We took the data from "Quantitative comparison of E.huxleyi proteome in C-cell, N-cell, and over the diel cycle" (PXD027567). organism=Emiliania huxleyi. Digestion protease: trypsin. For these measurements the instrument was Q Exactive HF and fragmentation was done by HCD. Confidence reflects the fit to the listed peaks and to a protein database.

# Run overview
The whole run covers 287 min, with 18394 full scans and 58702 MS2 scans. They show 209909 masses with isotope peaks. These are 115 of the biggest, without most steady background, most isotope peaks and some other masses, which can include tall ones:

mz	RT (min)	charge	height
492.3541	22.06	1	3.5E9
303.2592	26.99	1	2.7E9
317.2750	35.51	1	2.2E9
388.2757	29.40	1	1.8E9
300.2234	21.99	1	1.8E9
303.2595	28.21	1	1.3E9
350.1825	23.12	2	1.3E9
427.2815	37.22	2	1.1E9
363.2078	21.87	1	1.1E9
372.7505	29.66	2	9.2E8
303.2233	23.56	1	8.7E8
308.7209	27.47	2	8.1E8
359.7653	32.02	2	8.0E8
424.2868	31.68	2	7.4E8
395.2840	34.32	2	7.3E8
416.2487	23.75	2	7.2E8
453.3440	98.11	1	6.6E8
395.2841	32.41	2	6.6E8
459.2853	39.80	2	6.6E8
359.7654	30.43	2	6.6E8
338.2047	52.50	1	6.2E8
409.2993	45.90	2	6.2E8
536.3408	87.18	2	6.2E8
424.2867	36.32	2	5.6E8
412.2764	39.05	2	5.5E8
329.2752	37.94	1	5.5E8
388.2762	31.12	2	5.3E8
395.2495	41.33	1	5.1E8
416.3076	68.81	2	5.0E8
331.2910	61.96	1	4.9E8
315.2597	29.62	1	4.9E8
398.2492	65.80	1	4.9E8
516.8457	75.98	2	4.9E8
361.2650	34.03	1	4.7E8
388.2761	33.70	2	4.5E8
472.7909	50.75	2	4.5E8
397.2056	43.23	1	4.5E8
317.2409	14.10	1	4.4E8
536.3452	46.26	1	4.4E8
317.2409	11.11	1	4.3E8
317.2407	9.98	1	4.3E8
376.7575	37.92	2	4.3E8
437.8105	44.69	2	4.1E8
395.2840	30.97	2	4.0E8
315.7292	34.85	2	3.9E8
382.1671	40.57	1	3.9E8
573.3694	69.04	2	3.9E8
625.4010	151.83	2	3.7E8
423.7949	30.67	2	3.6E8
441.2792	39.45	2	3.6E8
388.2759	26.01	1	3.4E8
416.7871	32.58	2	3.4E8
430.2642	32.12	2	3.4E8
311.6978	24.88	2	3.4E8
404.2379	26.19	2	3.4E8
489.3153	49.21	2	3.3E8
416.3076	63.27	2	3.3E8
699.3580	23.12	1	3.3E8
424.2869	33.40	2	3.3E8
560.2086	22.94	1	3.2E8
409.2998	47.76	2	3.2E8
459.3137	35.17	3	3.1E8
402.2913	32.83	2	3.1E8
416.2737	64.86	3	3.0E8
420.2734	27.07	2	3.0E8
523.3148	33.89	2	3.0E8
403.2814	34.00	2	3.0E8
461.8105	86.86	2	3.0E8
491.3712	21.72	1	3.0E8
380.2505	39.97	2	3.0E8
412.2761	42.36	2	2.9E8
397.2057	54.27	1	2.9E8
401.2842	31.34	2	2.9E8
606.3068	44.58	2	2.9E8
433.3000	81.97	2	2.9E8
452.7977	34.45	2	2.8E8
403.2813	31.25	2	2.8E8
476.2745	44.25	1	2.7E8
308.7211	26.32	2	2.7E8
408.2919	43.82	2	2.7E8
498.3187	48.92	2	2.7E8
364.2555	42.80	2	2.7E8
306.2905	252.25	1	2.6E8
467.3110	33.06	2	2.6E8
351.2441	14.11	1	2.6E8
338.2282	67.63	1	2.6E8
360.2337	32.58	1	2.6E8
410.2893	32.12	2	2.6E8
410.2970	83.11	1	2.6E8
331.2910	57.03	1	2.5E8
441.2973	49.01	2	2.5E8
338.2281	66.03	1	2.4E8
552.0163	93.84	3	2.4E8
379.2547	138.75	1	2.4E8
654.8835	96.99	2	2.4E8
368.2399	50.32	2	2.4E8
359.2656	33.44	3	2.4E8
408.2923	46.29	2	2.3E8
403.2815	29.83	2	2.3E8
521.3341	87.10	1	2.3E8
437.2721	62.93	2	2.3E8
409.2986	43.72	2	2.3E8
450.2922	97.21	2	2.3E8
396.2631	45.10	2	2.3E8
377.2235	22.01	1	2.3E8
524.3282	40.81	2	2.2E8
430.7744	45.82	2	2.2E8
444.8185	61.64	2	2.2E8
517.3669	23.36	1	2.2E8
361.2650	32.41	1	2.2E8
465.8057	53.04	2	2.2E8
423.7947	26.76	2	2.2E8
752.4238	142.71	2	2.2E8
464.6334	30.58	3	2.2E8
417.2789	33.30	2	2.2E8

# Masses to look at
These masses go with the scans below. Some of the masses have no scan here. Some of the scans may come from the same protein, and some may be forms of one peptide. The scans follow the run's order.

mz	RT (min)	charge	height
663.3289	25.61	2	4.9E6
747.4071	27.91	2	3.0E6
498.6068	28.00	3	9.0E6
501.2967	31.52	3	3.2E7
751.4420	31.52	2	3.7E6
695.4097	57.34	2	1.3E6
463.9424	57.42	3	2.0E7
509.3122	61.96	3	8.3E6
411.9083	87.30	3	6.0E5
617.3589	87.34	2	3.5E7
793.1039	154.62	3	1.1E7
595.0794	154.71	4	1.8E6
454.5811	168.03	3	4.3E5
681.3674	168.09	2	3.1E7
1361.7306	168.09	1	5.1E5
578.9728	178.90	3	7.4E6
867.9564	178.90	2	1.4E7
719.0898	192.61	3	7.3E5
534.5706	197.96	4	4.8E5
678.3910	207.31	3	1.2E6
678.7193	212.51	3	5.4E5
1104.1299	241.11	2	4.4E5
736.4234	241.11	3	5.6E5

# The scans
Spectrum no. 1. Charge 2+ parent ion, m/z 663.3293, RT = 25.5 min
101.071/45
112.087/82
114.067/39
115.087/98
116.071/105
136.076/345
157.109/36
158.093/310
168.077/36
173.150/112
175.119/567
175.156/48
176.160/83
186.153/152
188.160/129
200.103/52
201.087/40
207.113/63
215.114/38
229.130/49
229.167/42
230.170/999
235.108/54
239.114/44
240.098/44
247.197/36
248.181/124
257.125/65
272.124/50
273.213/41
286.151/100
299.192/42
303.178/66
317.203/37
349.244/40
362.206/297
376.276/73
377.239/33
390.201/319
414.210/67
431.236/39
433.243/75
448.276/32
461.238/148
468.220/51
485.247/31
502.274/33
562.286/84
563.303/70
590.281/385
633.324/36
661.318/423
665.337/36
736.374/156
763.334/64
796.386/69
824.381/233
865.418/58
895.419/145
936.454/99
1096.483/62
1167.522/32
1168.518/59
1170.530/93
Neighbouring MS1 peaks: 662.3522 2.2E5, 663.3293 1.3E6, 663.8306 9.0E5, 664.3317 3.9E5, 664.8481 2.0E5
Rank 1: [TMT6plex]-C[Carbamidomethyl]AEAYAQGAR
P(correct): 0.99
Protein: fructose-bisphosphate aldolase (EHUX00137_LOCUS43421, A0A6T0BKL7)
Peak assignments:
101.071: imm(Q)
112.087: imm(R-NH3)
136.076: imm(Y)
157.109: y1-H2O
158.093: y1-NH3
175.119: y1
200.103: AQ internal
201.087: AE internal
207.113: AY-CO internal
229.130: y2-NH3
230.170: tag ion
235.108: AY internal
257.125: AQG internal
272.124: AEA internal
286.151: y3-NH3
303.178: y3
362.206: a1
390.201: b1
414.210: y4-NH3
431.236: y4
433.243: a2
461.238: b2
485.247: y5-NH3
502.274: y5
562.286: a3
590.281: b3
633.324: a4
661.318: b4
665.337: y6
736.374: y7
796.386: a5
824.381: b5
865.418: y8
895.419: b6
936.454: y9

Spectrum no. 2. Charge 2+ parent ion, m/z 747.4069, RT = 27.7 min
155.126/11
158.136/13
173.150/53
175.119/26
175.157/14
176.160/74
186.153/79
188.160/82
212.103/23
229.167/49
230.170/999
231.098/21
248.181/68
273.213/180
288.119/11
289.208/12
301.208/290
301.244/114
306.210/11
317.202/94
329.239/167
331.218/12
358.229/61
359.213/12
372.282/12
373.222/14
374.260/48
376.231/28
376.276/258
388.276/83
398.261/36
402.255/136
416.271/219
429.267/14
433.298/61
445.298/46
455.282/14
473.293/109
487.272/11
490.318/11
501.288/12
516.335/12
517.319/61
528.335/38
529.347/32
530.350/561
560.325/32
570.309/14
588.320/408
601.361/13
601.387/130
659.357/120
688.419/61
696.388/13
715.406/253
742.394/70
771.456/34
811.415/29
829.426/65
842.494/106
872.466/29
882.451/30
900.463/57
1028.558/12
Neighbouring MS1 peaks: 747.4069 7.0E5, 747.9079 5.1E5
Rank 1: [TMT6plex]-ATADAM[Oxidation]SAPGK[TMT6plex]
P(correct): 0.99
Protein: fructose-bisphosphate aldolase (EHUX00137_LOCUS43421, A0A6T0BKL7)
Peak assignments:
230.170: tag ion
273.213: a1
288.119: TAD internal
301.208: b1
374.260: a2
376.276: y1
402.255: b2
416.271: y2-NH3
433.298: y2
445.298: a3
455.282: b3-H2O
473.293: b3
530.350: y3
560.325: a4
570.309: b4-H2O
588.320: b4
601.387: y4
659.357: b5
688.419: y5
715.406: p-CH4SO 2+
742.394: b6-CH4SO
771.456: y6-CH4SO
829.426: b7-CH4SO
842.494: y7-CH4SO
900.463: b8-CH4SO
1028.558: y9-CH4SO

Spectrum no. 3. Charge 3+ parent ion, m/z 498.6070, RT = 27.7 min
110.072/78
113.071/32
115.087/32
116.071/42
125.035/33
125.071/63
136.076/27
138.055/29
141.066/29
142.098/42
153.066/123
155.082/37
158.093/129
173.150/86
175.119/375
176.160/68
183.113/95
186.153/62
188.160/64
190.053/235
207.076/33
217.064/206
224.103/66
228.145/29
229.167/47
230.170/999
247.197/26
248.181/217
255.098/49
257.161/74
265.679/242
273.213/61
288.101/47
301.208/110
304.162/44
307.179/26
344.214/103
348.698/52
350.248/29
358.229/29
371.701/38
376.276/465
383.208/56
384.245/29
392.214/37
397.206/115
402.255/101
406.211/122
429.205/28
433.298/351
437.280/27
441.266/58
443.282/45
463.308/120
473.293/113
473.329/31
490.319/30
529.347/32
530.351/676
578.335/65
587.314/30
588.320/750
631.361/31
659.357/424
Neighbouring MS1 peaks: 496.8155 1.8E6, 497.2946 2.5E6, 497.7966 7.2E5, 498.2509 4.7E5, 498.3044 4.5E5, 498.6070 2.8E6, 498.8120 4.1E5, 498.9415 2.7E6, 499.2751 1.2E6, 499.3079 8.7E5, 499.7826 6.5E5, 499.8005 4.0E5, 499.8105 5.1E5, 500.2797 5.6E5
The same neutral mass as scan 2, in a different charge state and at about the same time. The peaks in common include scan 2's b1, b2, b3, b4, b5, y1, y2 and y3.
Rank 1: [TMT6plex]-ATADAM[Oxidation]SAPGK[TMT6plex]
P(correct): 0.99
Protein: fructose-bisphosphate aldolase (EHUX00137_LOCUS43421, A0A6T0BKL7)
Peak assignments:
155.082: PG internal
230.170: tag ion
265.679: y3 2+
273.213: a1
301.208: b1
376.276: y1
384.245: b2-H2O
402.255: b2
433.298: y2
473.293: b3
530.351: y3
588.320: b4
631.361: a5
659.357: b5

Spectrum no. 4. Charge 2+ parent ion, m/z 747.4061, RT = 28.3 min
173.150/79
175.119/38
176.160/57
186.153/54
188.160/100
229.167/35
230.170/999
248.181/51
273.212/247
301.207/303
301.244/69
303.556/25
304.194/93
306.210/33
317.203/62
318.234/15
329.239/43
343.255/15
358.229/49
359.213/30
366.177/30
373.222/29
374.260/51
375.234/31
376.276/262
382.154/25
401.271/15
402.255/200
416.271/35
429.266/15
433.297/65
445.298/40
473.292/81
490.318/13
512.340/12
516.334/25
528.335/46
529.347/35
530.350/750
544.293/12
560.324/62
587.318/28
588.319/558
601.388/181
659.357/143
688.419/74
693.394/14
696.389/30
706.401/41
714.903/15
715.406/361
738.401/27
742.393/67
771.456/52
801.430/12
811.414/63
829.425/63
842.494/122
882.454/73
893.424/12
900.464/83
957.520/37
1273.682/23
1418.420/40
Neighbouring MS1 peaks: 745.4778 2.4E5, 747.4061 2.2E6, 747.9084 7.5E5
The same neutral mass as scan 3, at another charge. Recurring here: scan 3's b1, b2, b3, b4, b5, y1, y2 and y3.
Rank 1: [TMT6plex]-ATADAM[Oxidation]SAPGK[TMT6plex]
P(correct): 0.99
Protein: fructose-bisphosphate aldolase (EHUX00137_LOCUS43421, A0A6T0BKL7)
Peak assignments:
230.170: tag ion
273.212: a1
301.207: b1
374.260: a2
376.276: y1
402.255: b2
416.271: y2-NH3
433.297: y2
445.298: a3
473.292: b3
512.340: y3-H2O
530.350: y3
560.324: a4
588.319: b4
601.388: y4
659.357: b5
688.419: y5
715.406: p-CH4SO 2+
738.401: p-H2O 2+
742.393: b6-CH4SO
771.456: y6-CH4SO
829.425: b7-CH4SO
842.494: y7-CH4SO
893.424: b7
900.464: b8-CH4SO
957.520: y8-CH4SO

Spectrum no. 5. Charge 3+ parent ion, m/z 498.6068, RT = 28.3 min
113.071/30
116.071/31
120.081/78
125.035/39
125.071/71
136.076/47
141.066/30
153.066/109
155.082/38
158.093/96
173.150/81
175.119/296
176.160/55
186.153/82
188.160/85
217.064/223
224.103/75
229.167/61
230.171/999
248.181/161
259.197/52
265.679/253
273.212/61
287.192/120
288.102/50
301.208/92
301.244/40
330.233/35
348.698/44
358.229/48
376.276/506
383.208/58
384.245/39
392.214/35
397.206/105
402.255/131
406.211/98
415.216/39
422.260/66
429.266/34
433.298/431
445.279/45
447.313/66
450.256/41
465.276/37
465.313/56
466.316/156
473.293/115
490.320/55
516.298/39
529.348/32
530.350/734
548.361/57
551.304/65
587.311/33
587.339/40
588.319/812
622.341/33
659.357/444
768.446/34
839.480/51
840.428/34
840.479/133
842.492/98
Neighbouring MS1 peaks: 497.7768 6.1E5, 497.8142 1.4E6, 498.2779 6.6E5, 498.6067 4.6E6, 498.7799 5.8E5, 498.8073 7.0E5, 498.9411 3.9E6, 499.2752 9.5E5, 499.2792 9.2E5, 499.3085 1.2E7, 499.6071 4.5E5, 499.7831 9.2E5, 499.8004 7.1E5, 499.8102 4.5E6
Same precursor as scan 3. The peaks in common include that scan's b2, b3, b4, b5, y1, y2, y3 and y3 2+.
Rank 1: [TMT6plex]-ATADAM[Oxidation]SAPGK[TMT6plex]
P(correct): 0.99
Protein: fructose-bisphosphate aldolase (EHUX00137_LOCUS43421, A0A6T0BKL7)
Peak assignments:
155.082: PG internal
230.171: tag ion
265.679: y3 2+
273.212: a1
301.208: b1
376.276: y1
384.245: b2-H2O
402.255: b2
433.298: y2
473.293: b3
530.350: y3
588.319: b4
659.357: b5
842.492: y7-CH4SO

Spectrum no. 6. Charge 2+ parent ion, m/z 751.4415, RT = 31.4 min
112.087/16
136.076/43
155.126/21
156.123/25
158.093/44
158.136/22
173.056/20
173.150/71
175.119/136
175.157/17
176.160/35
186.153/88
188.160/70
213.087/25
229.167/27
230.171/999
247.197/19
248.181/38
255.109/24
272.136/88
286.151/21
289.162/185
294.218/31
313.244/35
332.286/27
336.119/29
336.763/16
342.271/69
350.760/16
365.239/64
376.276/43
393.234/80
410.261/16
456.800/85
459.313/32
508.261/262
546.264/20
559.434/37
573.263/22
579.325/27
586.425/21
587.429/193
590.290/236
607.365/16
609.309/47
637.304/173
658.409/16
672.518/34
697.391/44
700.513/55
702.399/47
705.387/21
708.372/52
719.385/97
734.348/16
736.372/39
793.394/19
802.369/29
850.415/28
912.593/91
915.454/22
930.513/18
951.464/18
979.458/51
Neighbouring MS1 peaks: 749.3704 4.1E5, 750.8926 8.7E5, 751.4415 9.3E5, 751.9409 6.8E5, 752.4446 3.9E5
Rank 1: [TMT6plex]-K[TMT6plex]IPDTAENR
P(correct): 0.98
Protein: fructose-bisphosphate aldolase (EHUX00137_LOCUS43421, A0A6T0BKL7)
Peak assignments:
112.087: imm(R-NH3)
158.093: y1-NH3
175.119: y1
230.171: tag ion
272.136: y2-NH3
289.162: y2
456.800: b4 2+
559.434: a1
573.263: y5-NH3
587.429: b1
590.290: y5
607.365: b7 2+
672.518: a2
700.513: b2
802.369: y7
912.593: b4
915.454: y8

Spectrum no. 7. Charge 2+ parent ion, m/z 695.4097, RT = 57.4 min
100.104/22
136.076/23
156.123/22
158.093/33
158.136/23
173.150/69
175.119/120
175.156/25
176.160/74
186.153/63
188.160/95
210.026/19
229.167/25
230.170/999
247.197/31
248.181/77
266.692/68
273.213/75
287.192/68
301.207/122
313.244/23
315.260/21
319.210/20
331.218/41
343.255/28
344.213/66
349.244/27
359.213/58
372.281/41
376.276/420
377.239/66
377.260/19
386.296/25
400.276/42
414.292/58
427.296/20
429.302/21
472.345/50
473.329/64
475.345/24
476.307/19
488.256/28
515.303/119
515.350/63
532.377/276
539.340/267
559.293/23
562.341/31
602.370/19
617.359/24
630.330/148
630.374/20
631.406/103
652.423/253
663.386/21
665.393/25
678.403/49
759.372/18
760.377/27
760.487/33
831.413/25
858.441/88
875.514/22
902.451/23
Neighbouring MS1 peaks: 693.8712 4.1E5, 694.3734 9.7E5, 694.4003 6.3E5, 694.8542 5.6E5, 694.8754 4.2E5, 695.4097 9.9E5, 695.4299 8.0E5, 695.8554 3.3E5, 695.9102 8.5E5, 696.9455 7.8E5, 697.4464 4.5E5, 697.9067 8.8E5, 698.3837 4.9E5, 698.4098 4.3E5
Rank 1: [TMT6plex]-GIDDLDK[TMT6plex]R
P(correct): 0.85
Protein: fructose-bisphosphate aldolase (EHUX00137_LOCUS43421, A0A6T0BKL7)
Peak assignments:
158.093: y1-NH3
175.119: y1
230.170: tag ion
287.192: b1
372.281: a2
400.276: b2
515.303: b3
515.350: y2-NH3
532.377: y2
630.330: b4
630.374: y3-NH3
760.487: y4
858.441: b6
875.514: y5

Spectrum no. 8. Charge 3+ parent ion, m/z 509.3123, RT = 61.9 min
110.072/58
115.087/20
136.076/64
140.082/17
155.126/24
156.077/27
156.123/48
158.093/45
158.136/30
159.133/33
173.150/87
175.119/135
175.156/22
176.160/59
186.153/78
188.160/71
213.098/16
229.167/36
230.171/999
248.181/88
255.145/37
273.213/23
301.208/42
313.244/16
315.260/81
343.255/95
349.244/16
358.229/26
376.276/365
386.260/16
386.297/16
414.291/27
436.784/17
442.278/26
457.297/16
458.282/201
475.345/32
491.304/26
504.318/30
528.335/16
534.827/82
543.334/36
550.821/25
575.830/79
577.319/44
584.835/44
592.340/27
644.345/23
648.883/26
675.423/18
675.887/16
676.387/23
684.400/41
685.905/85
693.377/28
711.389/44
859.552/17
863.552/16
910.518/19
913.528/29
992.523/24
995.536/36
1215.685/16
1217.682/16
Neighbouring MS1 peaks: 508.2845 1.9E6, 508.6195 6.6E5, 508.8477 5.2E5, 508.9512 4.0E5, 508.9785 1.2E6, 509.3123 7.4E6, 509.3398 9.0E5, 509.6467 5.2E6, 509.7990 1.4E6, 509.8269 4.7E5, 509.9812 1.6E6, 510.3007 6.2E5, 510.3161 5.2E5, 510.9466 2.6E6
Rank 1: [TMT6plex]-LDK[TMT6plex]GYDK[TMT6plex]
P(correct): 0.99
Protein: fructose-bisphosphate aldolase (EHUX00137_LOCUS43421, A0A6T0BKL7)
Peak assignments:
136.076: imm(Y)
230.171: tag ion
315.260: a1
343.255: b1
376.276: y1
436.784: b4 2+
458.282: b2
491.304: y2
534.827: y5 2+
575.830: b6 2+
592.340: y6 2+
693.377: y4-H2O
711.389: y4

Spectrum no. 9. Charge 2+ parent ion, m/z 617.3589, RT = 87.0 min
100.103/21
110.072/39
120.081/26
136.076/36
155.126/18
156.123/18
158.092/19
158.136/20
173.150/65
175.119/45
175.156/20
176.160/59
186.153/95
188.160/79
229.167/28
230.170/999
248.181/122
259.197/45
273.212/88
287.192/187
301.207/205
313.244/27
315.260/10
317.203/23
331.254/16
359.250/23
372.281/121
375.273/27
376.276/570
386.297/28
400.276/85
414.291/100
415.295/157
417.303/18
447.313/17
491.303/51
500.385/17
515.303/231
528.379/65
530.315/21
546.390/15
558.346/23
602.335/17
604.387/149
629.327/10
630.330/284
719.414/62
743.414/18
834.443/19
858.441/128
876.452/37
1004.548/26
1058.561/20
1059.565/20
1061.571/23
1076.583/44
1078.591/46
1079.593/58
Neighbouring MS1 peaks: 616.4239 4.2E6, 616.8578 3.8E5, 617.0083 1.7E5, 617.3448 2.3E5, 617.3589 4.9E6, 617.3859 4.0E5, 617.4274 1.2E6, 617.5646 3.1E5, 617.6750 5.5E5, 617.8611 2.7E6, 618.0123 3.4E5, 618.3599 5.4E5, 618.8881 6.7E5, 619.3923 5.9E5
Relative to scan 7, this peptide measures about 156.10 Da lighter. Recurring here: scan 7's b1, b2, b3, b4 and b6. Moved by the same mass: scan 7's y2 to 376.276 (y1 here), y4 to 604.387 (y3 here), y5 to 719.414 (y4 here).
Rank 1: [TMT6plex]-GIDDLDK[TMT6plex]
P(correct): 0.99
Protein: fructose-bisphosphate aldolase (EHUX00137_LOCUS43421, A0A6T0BKL7)
Peak assignments:
230.170: tag ion
259.197: a1
287.192: b1
359.250: y1-NH3
372.281: a2
376.276: y1
400.276: b2
491.303: y2
515.303: b3
602.335: a4
604.387: y3
630.330: b4
719.414: y4
743.414: b5
834.443: y5
858.441: b6

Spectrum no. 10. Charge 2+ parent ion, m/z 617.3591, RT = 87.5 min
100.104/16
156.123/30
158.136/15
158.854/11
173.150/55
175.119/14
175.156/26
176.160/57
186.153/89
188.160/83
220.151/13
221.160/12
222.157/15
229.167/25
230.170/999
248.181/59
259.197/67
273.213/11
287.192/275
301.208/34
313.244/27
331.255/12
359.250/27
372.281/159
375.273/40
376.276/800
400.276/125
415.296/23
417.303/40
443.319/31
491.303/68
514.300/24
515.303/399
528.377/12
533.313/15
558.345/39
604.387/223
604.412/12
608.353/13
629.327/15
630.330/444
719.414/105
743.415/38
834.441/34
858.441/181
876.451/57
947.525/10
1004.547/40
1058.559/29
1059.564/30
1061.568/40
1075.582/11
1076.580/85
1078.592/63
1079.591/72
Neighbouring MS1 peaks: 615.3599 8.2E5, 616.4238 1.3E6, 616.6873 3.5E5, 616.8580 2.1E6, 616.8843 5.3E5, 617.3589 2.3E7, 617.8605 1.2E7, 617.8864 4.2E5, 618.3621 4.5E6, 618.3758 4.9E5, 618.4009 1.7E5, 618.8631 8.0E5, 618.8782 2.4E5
Same precursor as scan 9. The peaks in common include that scan's b4, b5, b6, y1, y2, y3, y4 and y5.
Rank 1: [TMT6plex]-GIDDLDK[TMT6plex]
P(correct): 0.99
Protein: fructose-bisphosphate aldolase (EHUX00137_LOCUS43421, A0A6T0BKL7)
Peak assignments:
230.170: tag ion
259.197: a1
287.192: b1
359.250: y1-NH3
372.281: a2
376.276: y1
400.276: b2
491.303: y2
515.303: b3
604.387: y3
608.353: p-H2O 2+
630.330: b4
719.414: y4
743.415: b5
834.441: y5
858.441: b6
947.525: y6

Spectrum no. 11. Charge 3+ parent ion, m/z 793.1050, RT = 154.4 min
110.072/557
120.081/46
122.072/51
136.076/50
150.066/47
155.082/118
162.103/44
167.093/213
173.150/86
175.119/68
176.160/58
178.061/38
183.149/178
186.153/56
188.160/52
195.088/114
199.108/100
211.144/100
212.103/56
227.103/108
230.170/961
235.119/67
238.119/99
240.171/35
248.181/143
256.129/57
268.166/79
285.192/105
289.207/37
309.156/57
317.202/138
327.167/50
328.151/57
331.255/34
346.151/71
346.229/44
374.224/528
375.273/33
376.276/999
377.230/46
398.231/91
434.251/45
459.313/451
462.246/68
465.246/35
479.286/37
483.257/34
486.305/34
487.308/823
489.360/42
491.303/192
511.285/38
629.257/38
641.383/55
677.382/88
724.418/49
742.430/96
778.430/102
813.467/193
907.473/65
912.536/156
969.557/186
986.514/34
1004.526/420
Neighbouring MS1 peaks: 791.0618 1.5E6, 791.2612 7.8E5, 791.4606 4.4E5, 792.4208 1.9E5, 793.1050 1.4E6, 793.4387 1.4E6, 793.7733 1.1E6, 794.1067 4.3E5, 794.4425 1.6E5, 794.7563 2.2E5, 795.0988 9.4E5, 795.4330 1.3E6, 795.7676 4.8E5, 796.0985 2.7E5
Rank 1: [TMT6plex]-SGIPGTAVGPLGHPETWDK[TMT6plex]
P(correct): 0.99
Protein: fructose-bisphosphate aldolase (EHUX00137_LOCUS43421, A0A6T0BKL7)
Peak assignments:
110.072: imm(H)
155.082: PG internal
167.093: GH-CO internal
183.149: IP-CO internal
195.088: GH internal
199.108: PE-CO internal
211.144: IP internal
227.103: PE internal
230.170: tag ion
235.119: HP internal
238.119: PGT-H2O internal
256.129: PGT internal
268.166: GIP internal
289.207: a1
317.202: b1
327.167: PGTA internal
328.151: PET internal
346.229: a2
374.224: b2
376.276: y1
459.313: a3
483.257: PGTAVG internal
487.308: b3
491.303: y2
629.257: PETWD internal
641.383: b5
677.382: y3
724.418: b6-H2O
742.430: b6
778.430: y4
813.467: b7
907.473: y5
912.536: b8
969.557: b9
986.514: y6-H2O
1004.526: y6

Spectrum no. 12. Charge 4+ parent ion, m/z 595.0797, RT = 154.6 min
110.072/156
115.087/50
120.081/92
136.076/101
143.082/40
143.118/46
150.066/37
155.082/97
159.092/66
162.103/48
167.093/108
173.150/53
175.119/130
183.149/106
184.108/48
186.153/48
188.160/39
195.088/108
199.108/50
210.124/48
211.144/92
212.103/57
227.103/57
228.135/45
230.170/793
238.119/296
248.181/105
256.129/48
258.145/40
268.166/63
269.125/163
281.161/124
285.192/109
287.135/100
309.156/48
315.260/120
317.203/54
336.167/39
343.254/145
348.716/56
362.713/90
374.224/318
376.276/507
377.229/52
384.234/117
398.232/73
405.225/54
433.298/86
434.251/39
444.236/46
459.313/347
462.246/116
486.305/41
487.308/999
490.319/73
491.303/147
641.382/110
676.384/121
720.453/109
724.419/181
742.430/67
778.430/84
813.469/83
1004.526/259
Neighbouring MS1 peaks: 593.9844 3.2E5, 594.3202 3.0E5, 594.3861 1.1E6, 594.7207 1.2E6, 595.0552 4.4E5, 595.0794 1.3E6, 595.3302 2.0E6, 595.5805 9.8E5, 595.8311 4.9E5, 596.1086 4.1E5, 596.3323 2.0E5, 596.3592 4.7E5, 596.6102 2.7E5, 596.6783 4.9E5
Same neutral mass as scan 11, in a different charge state and at about the same time. Shared peaks include that scan's b3, b5, b6, b7, y1, y2, y4 and y6.
Rank 1: [TMT6plex]-SGIPGTAVGPLGHPETWDK[TMT6plex]
P(correct): 0.99
Protein: fructose-bisphosphate aldolase (EHUX00137_LOCUS43421, A0A6T0BKL7)
Peak assignments:
110.072: imm(H)
155.082: PG internal
159.092: imm(W)
167.093: GH-CO internal
183.149: IP-CO internal
195.088: GH internal
199.108: PE-CO internal
211.144: IP internal
227.103: PE internal
228.135: AVG internal
230.170: tag ion
238.119: PGT-H2O internal
256.129: PGT internal
268.166: GIP internal
317.203: b1
374.224: b2
376.276: y1
405.225: PLGH internal
459.313: a3
487.308: b3
491.303: y2
641.382: b5
724.419: b6-H2O
742.430: b6
778.430: y4
813.469: b7
1004.526: y6

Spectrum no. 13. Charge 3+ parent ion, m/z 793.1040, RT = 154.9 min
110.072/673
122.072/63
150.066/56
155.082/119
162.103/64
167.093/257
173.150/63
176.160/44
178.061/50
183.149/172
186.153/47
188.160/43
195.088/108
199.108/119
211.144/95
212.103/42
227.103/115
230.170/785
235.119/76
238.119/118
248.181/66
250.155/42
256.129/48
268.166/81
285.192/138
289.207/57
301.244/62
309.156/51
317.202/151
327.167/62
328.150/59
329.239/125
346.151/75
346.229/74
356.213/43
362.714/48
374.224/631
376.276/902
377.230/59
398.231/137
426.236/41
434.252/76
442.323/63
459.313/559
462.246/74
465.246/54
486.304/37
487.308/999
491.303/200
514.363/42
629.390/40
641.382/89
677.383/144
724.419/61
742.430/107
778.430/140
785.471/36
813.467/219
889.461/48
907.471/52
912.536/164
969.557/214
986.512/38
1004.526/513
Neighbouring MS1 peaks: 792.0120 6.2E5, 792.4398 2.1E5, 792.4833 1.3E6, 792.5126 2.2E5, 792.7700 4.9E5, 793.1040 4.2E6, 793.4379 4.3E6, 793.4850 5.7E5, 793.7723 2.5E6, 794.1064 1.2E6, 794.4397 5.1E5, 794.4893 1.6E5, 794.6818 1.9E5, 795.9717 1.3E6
The same neutral mass as scan 12, at another charge and at about the same time. Recurring here: scan 12's b3, b5, b6, b7, y1, y2, y4 and y6.
Rank 1: [TMT6plex]-SGIPGTAVGPLGHPETWDK[TMT6plex]
P(correct): 0.99
Protein: fructose-bisphosphate aldolase (EHUX00137_LOCUS43421, A0A6T0BKL7)
Peak assignments:
110.072: imm(H)
155.082: PG internal
167.093: GH-CO internal
183.149: IP-CO internal
195.088: GH internal
199.108: PE-CO internal
211.144: IP internal
227.103: PE internal
230.170: tag ion
235.119: HP internal
238.119: PGT-H2O internal
256.129: PGT internal
268.166: GIP internal
289.207: a1
317.202: b1
327.167: PGTA internal
328.150: PET internal
346.229: a2
356.213: b2-H2O
374.224: b2
376.276: y1
426.236: PGTAV internal
459.313: a3
487.308: b3
491.303: y2
641.382: b5
677.383: y3
724.419: b6-H2O
742.430: b6
778.430: y4
785.471: a7
813.467: b7
889.461: y5-H2O
907.471: y5
912.536: b8
969.557: b9
986.512: y6-H2O
1004.526: y6

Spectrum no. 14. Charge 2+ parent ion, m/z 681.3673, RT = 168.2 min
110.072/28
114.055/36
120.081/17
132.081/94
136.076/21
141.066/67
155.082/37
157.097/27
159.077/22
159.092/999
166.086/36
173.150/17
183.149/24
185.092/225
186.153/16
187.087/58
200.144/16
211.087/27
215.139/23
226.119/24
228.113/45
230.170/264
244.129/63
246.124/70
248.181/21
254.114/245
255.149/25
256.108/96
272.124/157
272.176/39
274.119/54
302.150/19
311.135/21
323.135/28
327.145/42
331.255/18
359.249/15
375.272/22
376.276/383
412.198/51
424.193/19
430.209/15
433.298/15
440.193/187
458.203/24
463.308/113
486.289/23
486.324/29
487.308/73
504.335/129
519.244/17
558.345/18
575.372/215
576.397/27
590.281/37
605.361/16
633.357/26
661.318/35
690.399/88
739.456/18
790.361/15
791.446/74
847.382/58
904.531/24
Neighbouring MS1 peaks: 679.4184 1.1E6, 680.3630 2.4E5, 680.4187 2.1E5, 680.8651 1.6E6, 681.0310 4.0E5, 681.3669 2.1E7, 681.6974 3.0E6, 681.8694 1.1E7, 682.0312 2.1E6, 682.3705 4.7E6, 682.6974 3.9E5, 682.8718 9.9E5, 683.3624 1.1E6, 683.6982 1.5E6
Rank 1: [Acetyl]-AASWLTDAQK[TMT6plex]
P(correct): 0.99
Protein: fructose-bisphosphate aldolase (EHUX00137_LOCUS43421, A0A6T0BKL7)
Peak assignments:
114.055: b1
141.066: AS-H2O internal
157.097: a2
159.077: AS internal
159.092: imm(W)
185.092: b2
215.139: LT internal
230.170: tag ion
244.129: a3
246.124: SW-CO internal
254.114: b3-H2O
256.108: SW-H2O internal
272.124: b3
274.119: SW internal
359.249: y1-NH3
376.276: y1
430.209: a4
440.193: b4-H2O
458.203: b4
486.324: y2-H2O
487.308: y2-NH3
504.335: y2
558.345: y3-NH3
575.372: y3
690.399: y4
791.446: y5
904.531: y6

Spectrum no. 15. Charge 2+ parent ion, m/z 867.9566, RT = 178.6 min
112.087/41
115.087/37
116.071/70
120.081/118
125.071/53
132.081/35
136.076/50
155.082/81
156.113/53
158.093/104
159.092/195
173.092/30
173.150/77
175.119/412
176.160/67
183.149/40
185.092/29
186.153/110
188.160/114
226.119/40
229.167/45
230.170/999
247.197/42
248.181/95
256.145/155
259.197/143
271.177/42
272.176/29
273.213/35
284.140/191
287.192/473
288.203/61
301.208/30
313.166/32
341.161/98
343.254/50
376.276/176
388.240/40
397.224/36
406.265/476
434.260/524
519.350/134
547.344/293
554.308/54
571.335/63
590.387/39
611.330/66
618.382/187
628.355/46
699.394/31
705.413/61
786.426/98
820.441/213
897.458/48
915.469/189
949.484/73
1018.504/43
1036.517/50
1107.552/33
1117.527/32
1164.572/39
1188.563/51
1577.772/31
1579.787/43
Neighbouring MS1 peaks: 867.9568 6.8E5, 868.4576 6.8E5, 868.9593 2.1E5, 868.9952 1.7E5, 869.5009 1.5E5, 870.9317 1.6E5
Rank 1: [TMT6plex]-GFLASDESAGPWLR
P(correct): 0.99
Protein: fructose-bisphosphate aldolase (EHUX00137_LOCUS43421, A0A6T0BKL7)
Peak assignments:
112.087: imm(R-NH3)
120.081: imm(F)
155.082: GP internal
158.093: y1-NH3
159.092: imm(W)
175.119: y1
226.119: AGP internal
230.170: tag ion
256.145: PW-CO internal
259.197: a1
271.177: y2-NH3
284.140: PW internal
287.192: b1
288.203: y2
341.161: GPW internal
397.224: PWL internal
406.265: a2
434.260: b2
519.350: a3
547.344: b3
554.308: y4-NH3
571.335: y4
590.387: a4
611.330: y5-NH3
618.382: b4
628.355: y5
699.394: y6
705.413: b5
786.426: y7
820.441: b6
897.458: y8-H2O
915.469: y8
949.484: b7
1018.504: b8-H2O
1036.517: b8
1107.552: b9
1117.527: y10
1164.572: b10
1188.563: y11

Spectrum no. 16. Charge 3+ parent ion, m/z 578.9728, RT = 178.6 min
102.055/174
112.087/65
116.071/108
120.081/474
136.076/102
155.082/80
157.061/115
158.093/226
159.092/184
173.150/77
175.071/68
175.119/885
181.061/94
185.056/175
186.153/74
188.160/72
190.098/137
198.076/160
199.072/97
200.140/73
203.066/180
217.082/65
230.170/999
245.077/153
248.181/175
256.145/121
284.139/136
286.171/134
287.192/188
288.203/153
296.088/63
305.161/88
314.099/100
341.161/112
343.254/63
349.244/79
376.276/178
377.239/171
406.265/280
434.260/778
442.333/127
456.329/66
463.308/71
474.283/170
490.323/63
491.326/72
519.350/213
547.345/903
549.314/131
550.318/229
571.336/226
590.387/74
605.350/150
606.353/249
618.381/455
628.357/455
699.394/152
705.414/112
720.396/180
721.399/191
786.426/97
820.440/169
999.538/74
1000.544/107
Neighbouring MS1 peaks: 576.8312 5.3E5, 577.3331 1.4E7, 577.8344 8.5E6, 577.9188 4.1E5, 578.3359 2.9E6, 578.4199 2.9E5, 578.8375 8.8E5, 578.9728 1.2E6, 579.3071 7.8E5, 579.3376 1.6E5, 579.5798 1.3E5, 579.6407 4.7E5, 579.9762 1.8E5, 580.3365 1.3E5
The same neutral mass as scan 15, at another charge and at about the same time. Shared peaks include scan 15's b5, b6, y1, y2, y4, y5, y6 and y7.
Rank 1: [TMT6plex]-GFLASDESAGPWLR
P(correct): 0.99
Protein: fructose-bisphosphate aldolase (EHUX00137_LOCUS43421, A0A6T0BKL7)
Peak assignments:
102.055: imm(E)
112.087: imm(R-NH3)
120.081: imm(F)
155.082: GP internal
158.093: y1-NH3
159.092: imm(W)
175.071: SD-CO internal
175.119: y1
185.056: SD-H2O internal
199.072: ES-H2O internal
203.066: SD internal
217.082: ES internal
230.170: tag ion
245.077: DE internal
256.145: PW-CO internal
284.139: PW internal
286.171: y4 2+
287.192: b1
288.203: y2
341.161: GPW internal
406.265: a2
434.260: b2
474.283: y3
519.350: a3
547.345: b3
571.336: y4
590.387: a4
618.381: b4
628.357: y5
699.394: y6
705.414: b5
786.426: y7
820.440: b6

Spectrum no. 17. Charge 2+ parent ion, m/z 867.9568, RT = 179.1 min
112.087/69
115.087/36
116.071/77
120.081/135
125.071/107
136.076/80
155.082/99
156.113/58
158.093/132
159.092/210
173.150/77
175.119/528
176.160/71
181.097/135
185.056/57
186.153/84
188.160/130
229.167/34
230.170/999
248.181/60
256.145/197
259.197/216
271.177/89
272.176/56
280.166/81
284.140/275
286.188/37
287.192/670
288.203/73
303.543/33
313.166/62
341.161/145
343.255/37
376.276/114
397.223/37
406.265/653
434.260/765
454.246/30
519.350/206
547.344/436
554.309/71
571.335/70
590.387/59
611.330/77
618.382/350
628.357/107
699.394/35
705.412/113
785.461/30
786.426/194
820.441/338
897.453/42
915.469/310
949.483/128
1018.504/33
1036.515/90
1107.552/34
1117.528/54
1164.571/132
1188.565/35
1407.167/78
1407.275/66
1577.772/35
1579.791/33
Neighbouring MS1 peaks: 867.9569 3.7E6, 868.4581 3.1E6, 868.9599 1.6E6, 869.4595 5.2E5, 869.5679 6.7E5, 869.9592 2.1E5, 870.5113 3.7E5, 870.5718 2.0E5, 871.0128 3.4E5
Same precursor as scan 15. The peaks in common include that scan's y2, y4, y5, y6, y7, y8, y10 and y11.
Rank 1: [TMT6plex]-GFLASDESAGPWLR
P(correct): 0.99
Protein: fructose-bisphosphate aldolase (EHUX00137_LOCUS43421, A0A6T0BKL7)
Peak assignments:
112.087: imm(R-NH3)
120.081: imm(F)
155.082: GP internal
158.093: y1-NH3
159.092: imm(W)
175.119: y1
230.170: tag ion
256.145: PW-CO internal
259.197: a1
271.177: y2-NH3
284.140: PW internal
287.192: b1
288.203: y2
341.161: GPW internal
397.223: PWL internal
406.265: a2
434.260: b2
454.246: GPWL internal
519.350: a3
547.344: b3
554.309: y4-NH3
571.335: y4
590.387: a4
611.330: y5-NH3
618.382: b4
628.357: y5
699.394: y6
705.412: b5
786.426: y7
820.441: b6
897.453: y8-H2O
915.469: y8
949.483: b7
1018.504: b8-H2O
1036.515: b8
1107.552: b9
1117.528: y10
1164.571: b10
1188.565: y11

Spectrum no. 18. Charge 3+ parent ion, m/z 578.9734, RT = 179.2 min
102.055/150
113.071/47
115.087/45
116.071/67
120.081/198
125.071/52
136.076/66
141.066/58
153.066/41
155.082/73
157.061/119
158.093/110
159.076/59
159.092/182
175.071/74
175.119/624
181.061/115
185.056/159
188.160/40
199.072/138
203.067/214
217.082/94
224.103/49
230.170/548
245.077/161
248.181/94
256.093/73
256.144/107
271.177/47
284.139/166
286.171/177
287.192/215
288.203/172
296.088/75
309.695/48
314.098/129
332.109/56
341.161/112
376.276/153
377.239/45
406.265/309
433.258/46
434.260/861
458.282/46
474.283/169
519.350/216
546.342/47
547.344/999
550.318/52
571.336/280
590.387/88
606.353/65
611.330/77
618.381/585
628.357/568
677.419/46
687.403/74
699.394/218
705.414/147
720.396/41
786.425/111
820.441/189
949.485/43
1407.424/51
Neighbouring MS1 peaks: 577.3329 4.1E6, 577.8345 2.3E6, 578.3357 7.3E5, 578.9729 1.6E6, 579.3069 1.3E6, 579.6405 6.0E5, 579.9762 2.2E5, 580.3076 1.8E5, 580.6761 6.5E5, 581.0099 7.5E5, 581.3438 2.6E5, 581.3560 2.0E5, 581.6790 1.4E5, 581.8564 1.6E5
Same neutral mass as scan 15, in a different charge state. The peaks in common include that scan's b6, b7, y1, y2, y4, y5, y6 and y7.
Rank 1: [TMT6plex]-GFLASDESAGPWLR
P(correct): 0.99
Protein: fructose-bisphosphate aldolase (EHUX00137_LOCUS43421, A0A6T0BKL7)
Peak assignments:
102.055: imm(E)
120.081: imm(F)
141.066: AS-H2O internal
155.082: GP internal
158.093: y1-NH3
159.076: AS internal
159.092: imm(W)
175.071: SD-CO internal
175.119: y1
185.056: SD-H2O internal
199.072: ES-H2O internal
203.067: SD internal
217.082: ES internal
230.170: tag ion
245.077: DE internal
256.144: PW-CO internal
271.177: y2-NH3
284.139: PW internal
286.171: y4 2+
287.192: b1
288.203: y2
314.098: SDE-H2O internal
332.109: SDE internal
341.161: GPW internal
406.265: a2
434.260: b2
474.283: y3
519.350: a3
547.344: b3
571.336: y4
590.387: a4
611.330: y5-NH3
618.381: b4
628.357: y5
677.419: a5
687.403: b5-H2O
699.394: y6
705.414: b5
786.425: y7
820.441: b6
949.485: b7

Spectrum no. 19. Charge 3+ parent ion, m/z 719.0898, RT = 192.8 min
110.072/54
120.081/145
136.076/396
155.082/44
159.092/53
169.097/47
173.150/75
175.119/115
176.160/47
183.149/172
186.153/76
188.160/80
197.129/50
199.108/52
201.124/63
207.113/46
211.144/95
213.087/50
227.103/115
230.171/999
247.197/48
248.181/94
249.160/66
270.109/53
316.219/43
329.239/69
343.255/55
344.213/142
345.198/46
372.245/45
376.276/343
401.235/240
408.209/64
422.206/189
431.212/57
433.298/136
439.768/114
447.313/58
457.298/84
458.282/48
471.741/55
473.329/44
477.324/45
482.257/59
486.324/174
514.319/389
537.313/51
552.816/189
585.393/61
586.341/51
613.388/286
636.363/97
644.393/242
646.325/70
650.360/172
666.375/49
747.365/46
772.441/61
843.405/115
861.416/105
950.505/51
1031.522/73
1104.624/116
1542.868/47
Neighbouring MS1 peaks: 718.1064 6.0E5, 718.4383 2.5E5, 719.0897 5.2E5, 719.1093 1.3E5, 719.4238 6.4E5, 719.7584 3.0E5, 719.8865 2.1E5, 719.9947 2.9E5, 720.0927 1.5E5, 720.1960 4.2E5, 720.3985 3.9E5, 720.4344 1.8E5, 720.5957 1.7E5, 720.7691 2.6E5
Rank 1: [TMT6plex]-NGLVPIVEPEIVPNGK[TMT6plex], carrying a sodium ion in place of a proton (+21.982 Da) at an undetermined site
P(correct): 0.90
Protein: fructose-bisphosphate aldolase (EHUX00137_LOCUS43421, A0A6T0BKL7)
Peak assignments:
230.171: tag ion
316.219: a1
344.213: b1
376.276: y1
401.235: b2
433.298: y2
486.324: a3
514.319: b3
552.816: y8 2+
585.393: a4
613.388: b4
644.393: y4
1104.624: y8
1542.868: y12

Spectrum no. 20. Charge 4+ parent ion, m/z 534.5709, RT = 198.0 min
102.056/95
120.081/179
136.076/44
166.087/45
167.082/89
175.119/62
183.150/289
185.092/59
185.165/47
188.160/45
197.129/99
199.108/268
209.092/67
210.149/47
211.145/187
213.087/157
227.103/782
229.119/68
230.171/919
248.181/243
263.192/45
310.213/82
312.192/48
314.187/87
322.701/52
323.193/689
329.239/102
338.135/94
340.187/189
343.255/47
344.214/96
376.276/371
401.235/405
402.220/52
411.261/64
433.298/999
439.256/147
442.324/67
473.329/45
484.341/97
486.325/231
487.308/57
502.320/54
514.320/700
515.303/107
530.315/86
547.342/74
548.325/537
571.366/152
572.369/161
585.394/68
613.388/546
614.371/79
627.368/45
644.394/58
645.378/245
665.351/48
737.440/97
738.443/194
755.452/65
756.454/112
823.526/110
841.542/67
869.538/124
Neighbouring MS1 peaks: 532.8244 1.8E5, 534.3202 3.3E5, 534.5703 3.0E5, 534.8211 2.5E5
Rank 1: [TMT6plex]-NGLVPIVEPEIVPN[Deamidated]GK[TMT6plex] at M+1
P(correct): 0.90
Protein: fructose-bisphosphate aldolase (EHUX00137_LOCUS43421, A0A6T0BKL7)
Peak assignments:
102.056: imm(E)
183.150: PI-CO internal
185.092: PN[Deamidated]-CO internal
197.129: VP internal
199.108: EP-CO internal
209.092: EP-H2O internal
211.145: PI internal
213.087: PN[Deamidated] internal
227.103: EP internal
229.119: VE internal
230.171: tag ion
310.213: LVP internal
323.193: y4 2+
340.187: PEI internal
344.214: b1
376.276: y1
401.235: b2
433.298: y2
439.256: PIVE internal
486.325: a3
514.320: b3
530.315: y3-H2O
548.325: y3
585.394: a4
613.388: b4
627.368: y4-H2O
645.378: y4
665.351: PIVEPE internal
823.526: b6

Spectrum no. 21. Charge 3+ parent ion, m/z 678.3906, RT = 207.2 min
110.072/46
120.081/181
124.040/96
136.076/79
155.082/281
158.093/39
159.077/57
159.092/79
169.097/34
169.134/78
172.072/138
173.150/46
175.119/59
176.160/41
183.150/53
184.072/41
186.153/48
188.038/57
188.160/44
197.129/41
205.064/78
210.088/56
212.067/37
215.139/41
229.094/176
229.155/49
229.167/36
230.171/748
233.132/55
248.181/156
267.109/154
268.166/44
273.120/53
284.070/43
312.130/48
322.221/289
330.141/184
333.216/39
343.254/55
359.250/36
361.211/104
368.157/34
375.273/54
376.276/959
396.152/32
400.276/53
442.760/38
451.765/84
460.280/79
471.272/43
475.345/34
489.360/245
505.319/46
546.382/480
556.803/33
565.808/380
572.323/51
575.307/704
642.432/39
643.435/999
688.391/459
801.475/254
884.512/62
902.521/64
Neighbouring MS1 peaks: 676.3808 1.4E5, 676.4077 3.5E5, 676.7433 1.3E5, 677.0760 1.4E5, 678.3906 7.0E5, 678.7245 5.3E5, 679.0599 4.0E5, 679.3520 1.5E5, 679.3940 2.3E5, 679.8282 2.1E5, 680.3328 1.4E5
Rank 1: [TMT6plex]-MVDLITGNGM[Oxidation]IPGIK[TMT6plex]
P(correct): 0.99
Protein: fructose-bisphosphate aldolase (EHUX00137_LOCUS43421, A0A6T0BKL7)
Peak assignments:
155.082: PG internal
159.077: TG internal
172.072: GN internal
197.129: IT-H2O internal
205.064: GM[Oxidation] internal
215.139: IT internal
229.094: GNG internal
230.171: tag ion
268.166: IPG internal
273.120: TGN internal
322.221: y4 2+
330.141: TGNG internal
333.216: a1
359.250: y1-NH3
361.211: b1
376.276: y1
460.280: b2
489.360: y2
546.382: y3
575.307: b3
643.435: y4
688.391: b4
801.475: b5
884.512: b6-H2O
902.521: b6

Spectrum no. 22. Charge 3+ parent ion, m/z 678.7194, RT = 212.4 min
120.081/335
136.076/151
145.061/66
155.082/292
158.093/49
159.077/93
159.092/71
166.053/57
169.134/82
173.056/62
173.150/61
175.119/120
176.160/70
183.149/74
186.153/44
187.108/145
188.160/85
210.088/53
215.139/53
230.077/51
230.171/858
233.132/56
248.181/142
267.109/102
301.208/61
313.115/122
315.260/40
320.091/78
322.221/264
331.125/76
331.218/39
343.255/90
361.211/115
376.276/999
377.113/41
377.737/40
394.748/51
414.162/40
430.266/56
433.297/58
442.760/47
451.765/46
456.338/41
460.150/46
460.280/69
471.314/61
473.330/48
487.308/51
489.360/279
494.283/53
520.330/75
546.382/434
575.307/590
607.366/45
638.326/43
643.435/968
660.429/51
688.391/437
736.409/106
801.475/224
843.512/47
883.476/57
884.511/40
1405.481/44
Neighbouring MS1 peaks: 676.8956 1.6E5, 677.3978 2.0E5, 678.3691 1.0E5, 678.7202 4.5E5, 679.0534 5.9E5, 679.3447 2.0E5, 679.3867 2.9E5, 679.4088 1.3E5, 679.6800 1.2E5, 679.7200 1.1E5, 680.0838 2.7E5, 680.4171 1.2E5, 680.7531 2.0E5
Against scan 21, the neutral mass is about 0.99 Da heavier. Shared peaks include scan 21's b3, b4, b5, y1, y2, y3, y4 and y4 2+.
Rank 1: [TMT6plex]-MVDLITGN[Deamidated]GM[Oxidation]IPGIK[TMT6plex]
P(correct): 0.90
Protein: fructose-bisphosphate aldolase (EHUX00137_LOCUS43421, A0A6T0BKL7)
Peak assignments:
145.061: GN[Deamidated]-CO internal
155.082: PG internal
159.077: TG internal
173.056: GN[Deamidated] internal
215.139: IT internal
230.077: GN[Deamidated]G internal
230.171: tag ion
320.091: N[Deamidated]GM[Oxidation] internal
322.221: y4 2+
331.125: TGN[Deamidated]G internal
361.211: b1
376.276: y1
377.113: GN[Deamidated]GM[Oxidation] internal
460.280: b2
489.360: y2
546.382: y3
575.307: b3
643.435: y4
688.391: b4
801.475: b5
884.511: b6-H2O

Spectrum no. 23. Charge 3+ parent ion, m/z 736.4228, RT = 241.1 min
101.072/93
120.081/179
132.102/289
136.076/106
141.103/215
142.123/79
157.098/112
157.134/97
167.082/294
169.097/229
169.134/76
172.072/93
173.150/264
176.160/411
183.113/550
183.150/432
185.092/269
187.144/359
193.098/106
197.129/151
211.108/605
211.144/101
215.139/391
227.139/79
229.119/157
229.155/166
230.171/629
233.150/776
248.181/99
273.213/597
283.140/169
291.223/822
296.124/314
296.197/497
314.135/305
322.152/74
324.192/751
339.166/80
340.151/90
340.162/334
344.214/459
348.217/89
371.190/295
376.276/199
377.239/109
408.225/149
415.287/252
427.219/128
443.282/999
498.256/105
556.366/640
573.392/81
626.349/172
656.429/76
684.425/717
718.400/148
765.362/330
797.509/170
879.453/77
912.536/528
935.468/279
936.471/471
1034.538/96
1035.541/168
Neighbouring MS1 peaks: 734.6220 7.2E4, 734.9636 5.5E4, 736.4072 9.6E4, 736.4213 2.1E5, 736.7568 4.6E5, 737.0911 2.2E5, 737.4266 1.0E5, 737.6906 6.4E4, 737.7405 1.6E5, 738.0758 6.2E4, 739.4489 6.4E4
Rank 1: [TMT6plex]-NVLQIDPANGLPSELAITL
P(correct): 0.90
Protein: fructose-bisphosphate aldolase (EHUX00137_LOCUS43421, A0A6T0BKL7)
Peak assignments:
101.072: imm(Q)
132.102: y1
215.139: y2-H2O
230.171: tag ion
233.150: y2
283.140: PAN internal
296.124: PSE-H2O internal
314.135: PSE internal
340.162: PANG internal
344.214: b1
415.287: a2
427.219: LPSE internal
443.282: b2
498.256: PSELA internal
556.366: b3
656.429: a4
684.425: b4
797.509: b5
912.536: b6

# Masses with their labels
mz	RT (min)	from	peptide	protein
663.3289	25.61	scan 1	[TMT6plex]-C[Carbamidomethyl]AEAYAQGAR	fructose-bisphosphate aldolase (A0A6T0BKL7)
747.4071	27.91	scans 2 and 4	[TMT6plex]-ATADAM[Oxidation]SAPGK[TMT6plex]	fructose-bisphosphate aldolase (A0A6T0BKL7)
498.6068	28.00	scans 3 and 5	[TMT6plex]-ATADAM[Oxidation]SAPGK[TMT6plex]	fructose-bisphosphate aldolase (A0A6T0BKL7)
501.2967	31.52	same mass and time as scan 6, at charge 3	[TMT6plex]-K[TMT6plex]IPDTAENR	fructose-bisphosphate aldolase (A0A6T0BKL7)
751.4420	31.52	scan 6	[TMT6plex]-K[TMT6plex]IPDTAENR	fructose-bisphosphate aldolase (A0A6T0BKL7)
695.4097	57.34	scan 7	[TMT6plex]-GIDDLDK[TMT6plex]R	fructose-bisphosphate aldolase (A0A6T0BKL7)
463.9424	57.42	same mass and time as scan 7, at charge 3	[TMT6plex]-GIDDLDK[TMT6plex]R	fructose-bisphosphate aldolase (A0A6T0BKL7)
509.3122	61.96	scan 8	[TMT6plex]-LDK[TMT6plex]GYDK[TMT6plex]	fructose-bisphosphate aldolase (A0A6T0BKL7)
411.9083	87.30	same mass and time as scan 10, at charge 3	[TMT6plex]-GIDDLDK[TMT6plex]	fructose-bisphosphate aldolase (A0A6T0BKL7)
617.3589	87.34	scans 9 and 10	[TMT6plex]-GIDDLDK[TMT6plex]	fructose-bisphosphate aldolase (A0A6T0BKL7)
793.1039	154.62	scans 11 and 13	[TMT6plex]-SGIPGTAVGPLGHPETWDK[TMT6plex]	fructose-bisphosphate aldolase (A0A6T0BKL7)
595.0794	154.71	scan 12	[TMT6plex]-SGIPGTAVGPLGHPETWDK[TMT6plex]	fructose-bisphosphate aldolase (A0A6T0BKL7)
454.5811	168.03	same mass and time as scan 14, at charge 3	[Acetyl]-AASWLTDAQK[TMT6plex]	fructose-bisphosphate aldolase (A0A6T0BKL7)
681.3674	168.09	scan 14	[Acetyl]-AASWLTDAQK[TMT6plex]	fructose-bisphosphate aldolase (A0A6T0BKL7)
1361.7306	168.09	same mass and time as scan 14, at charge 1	[Acetyl]-AASWLTDAQK[TMT6plex]	fructose-bisphosphate aldolase (A0A6T0BKL7)
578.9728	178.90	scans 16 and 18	[TMT6plex]-GFLASDESAGPWLR	fructose-bisphosphate aldolase (A0A6T0BKL7)
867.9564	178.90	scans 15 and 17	[TMT6plex]-GFLASDESAGPWLR	fructose-bisphosphate aldolase (A0A6T0BKL7)
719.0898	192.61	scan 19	[TMT6plex]-NGLVPIVEPEIVPNGK[TMT6plex] with a sodium ion in place of a proton (+21.982 Da); the site is not settled	fructose-bisphosphate aldolase (A0A6T0BKL7)
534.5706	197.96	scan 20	[TMT6plex]-NGLVPIVEPEIVPN[Deamidated]GK[TMT6plex] at M+1	fructose-bisphosphate aldolase (A0A6T0BKL7)
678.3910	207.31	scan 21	[TMT6plex]-MVDLITGNGM[Oxidation]IPGIK[TMT6plex]	fructose-bisphosphate aldolase (A0A6T0BKL7)
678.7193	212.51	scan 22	[TMT6plex]-MVDLITGN[Deamidated]GM[Oxidation]IPGIK[TMT6plex]	fructose-bisphosphate aldolase (A0A6T0BKL7)
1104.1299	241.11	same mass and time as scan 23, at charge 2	[TMT6plex]-NVLQIDPANGLPSELAITL	fructose-bisphosphate aldolase (A0A6T0BKL7)
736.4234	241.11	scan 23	[TMT6plex]-NVLQIDPANGLPSELAITL	fructose-bisphosphate aldolase (A0A6T0BKL7)

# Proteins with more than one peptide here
- Scans 1, 2, 3, 4, 5, 6, 7, 8, 9, 10, 11, 12, 13, 14, 15, 16, 17, 18, 19, 20, 21, 22 and 23: 12 peptides of fructose-bisphosphate aldolase (EHUX00137_LOCUS43421, A0A6T0BKL7). These scans cover residues 2-11, 16-40, 48-56, 93-151, 157-175 and 190-205 of its 377 residues.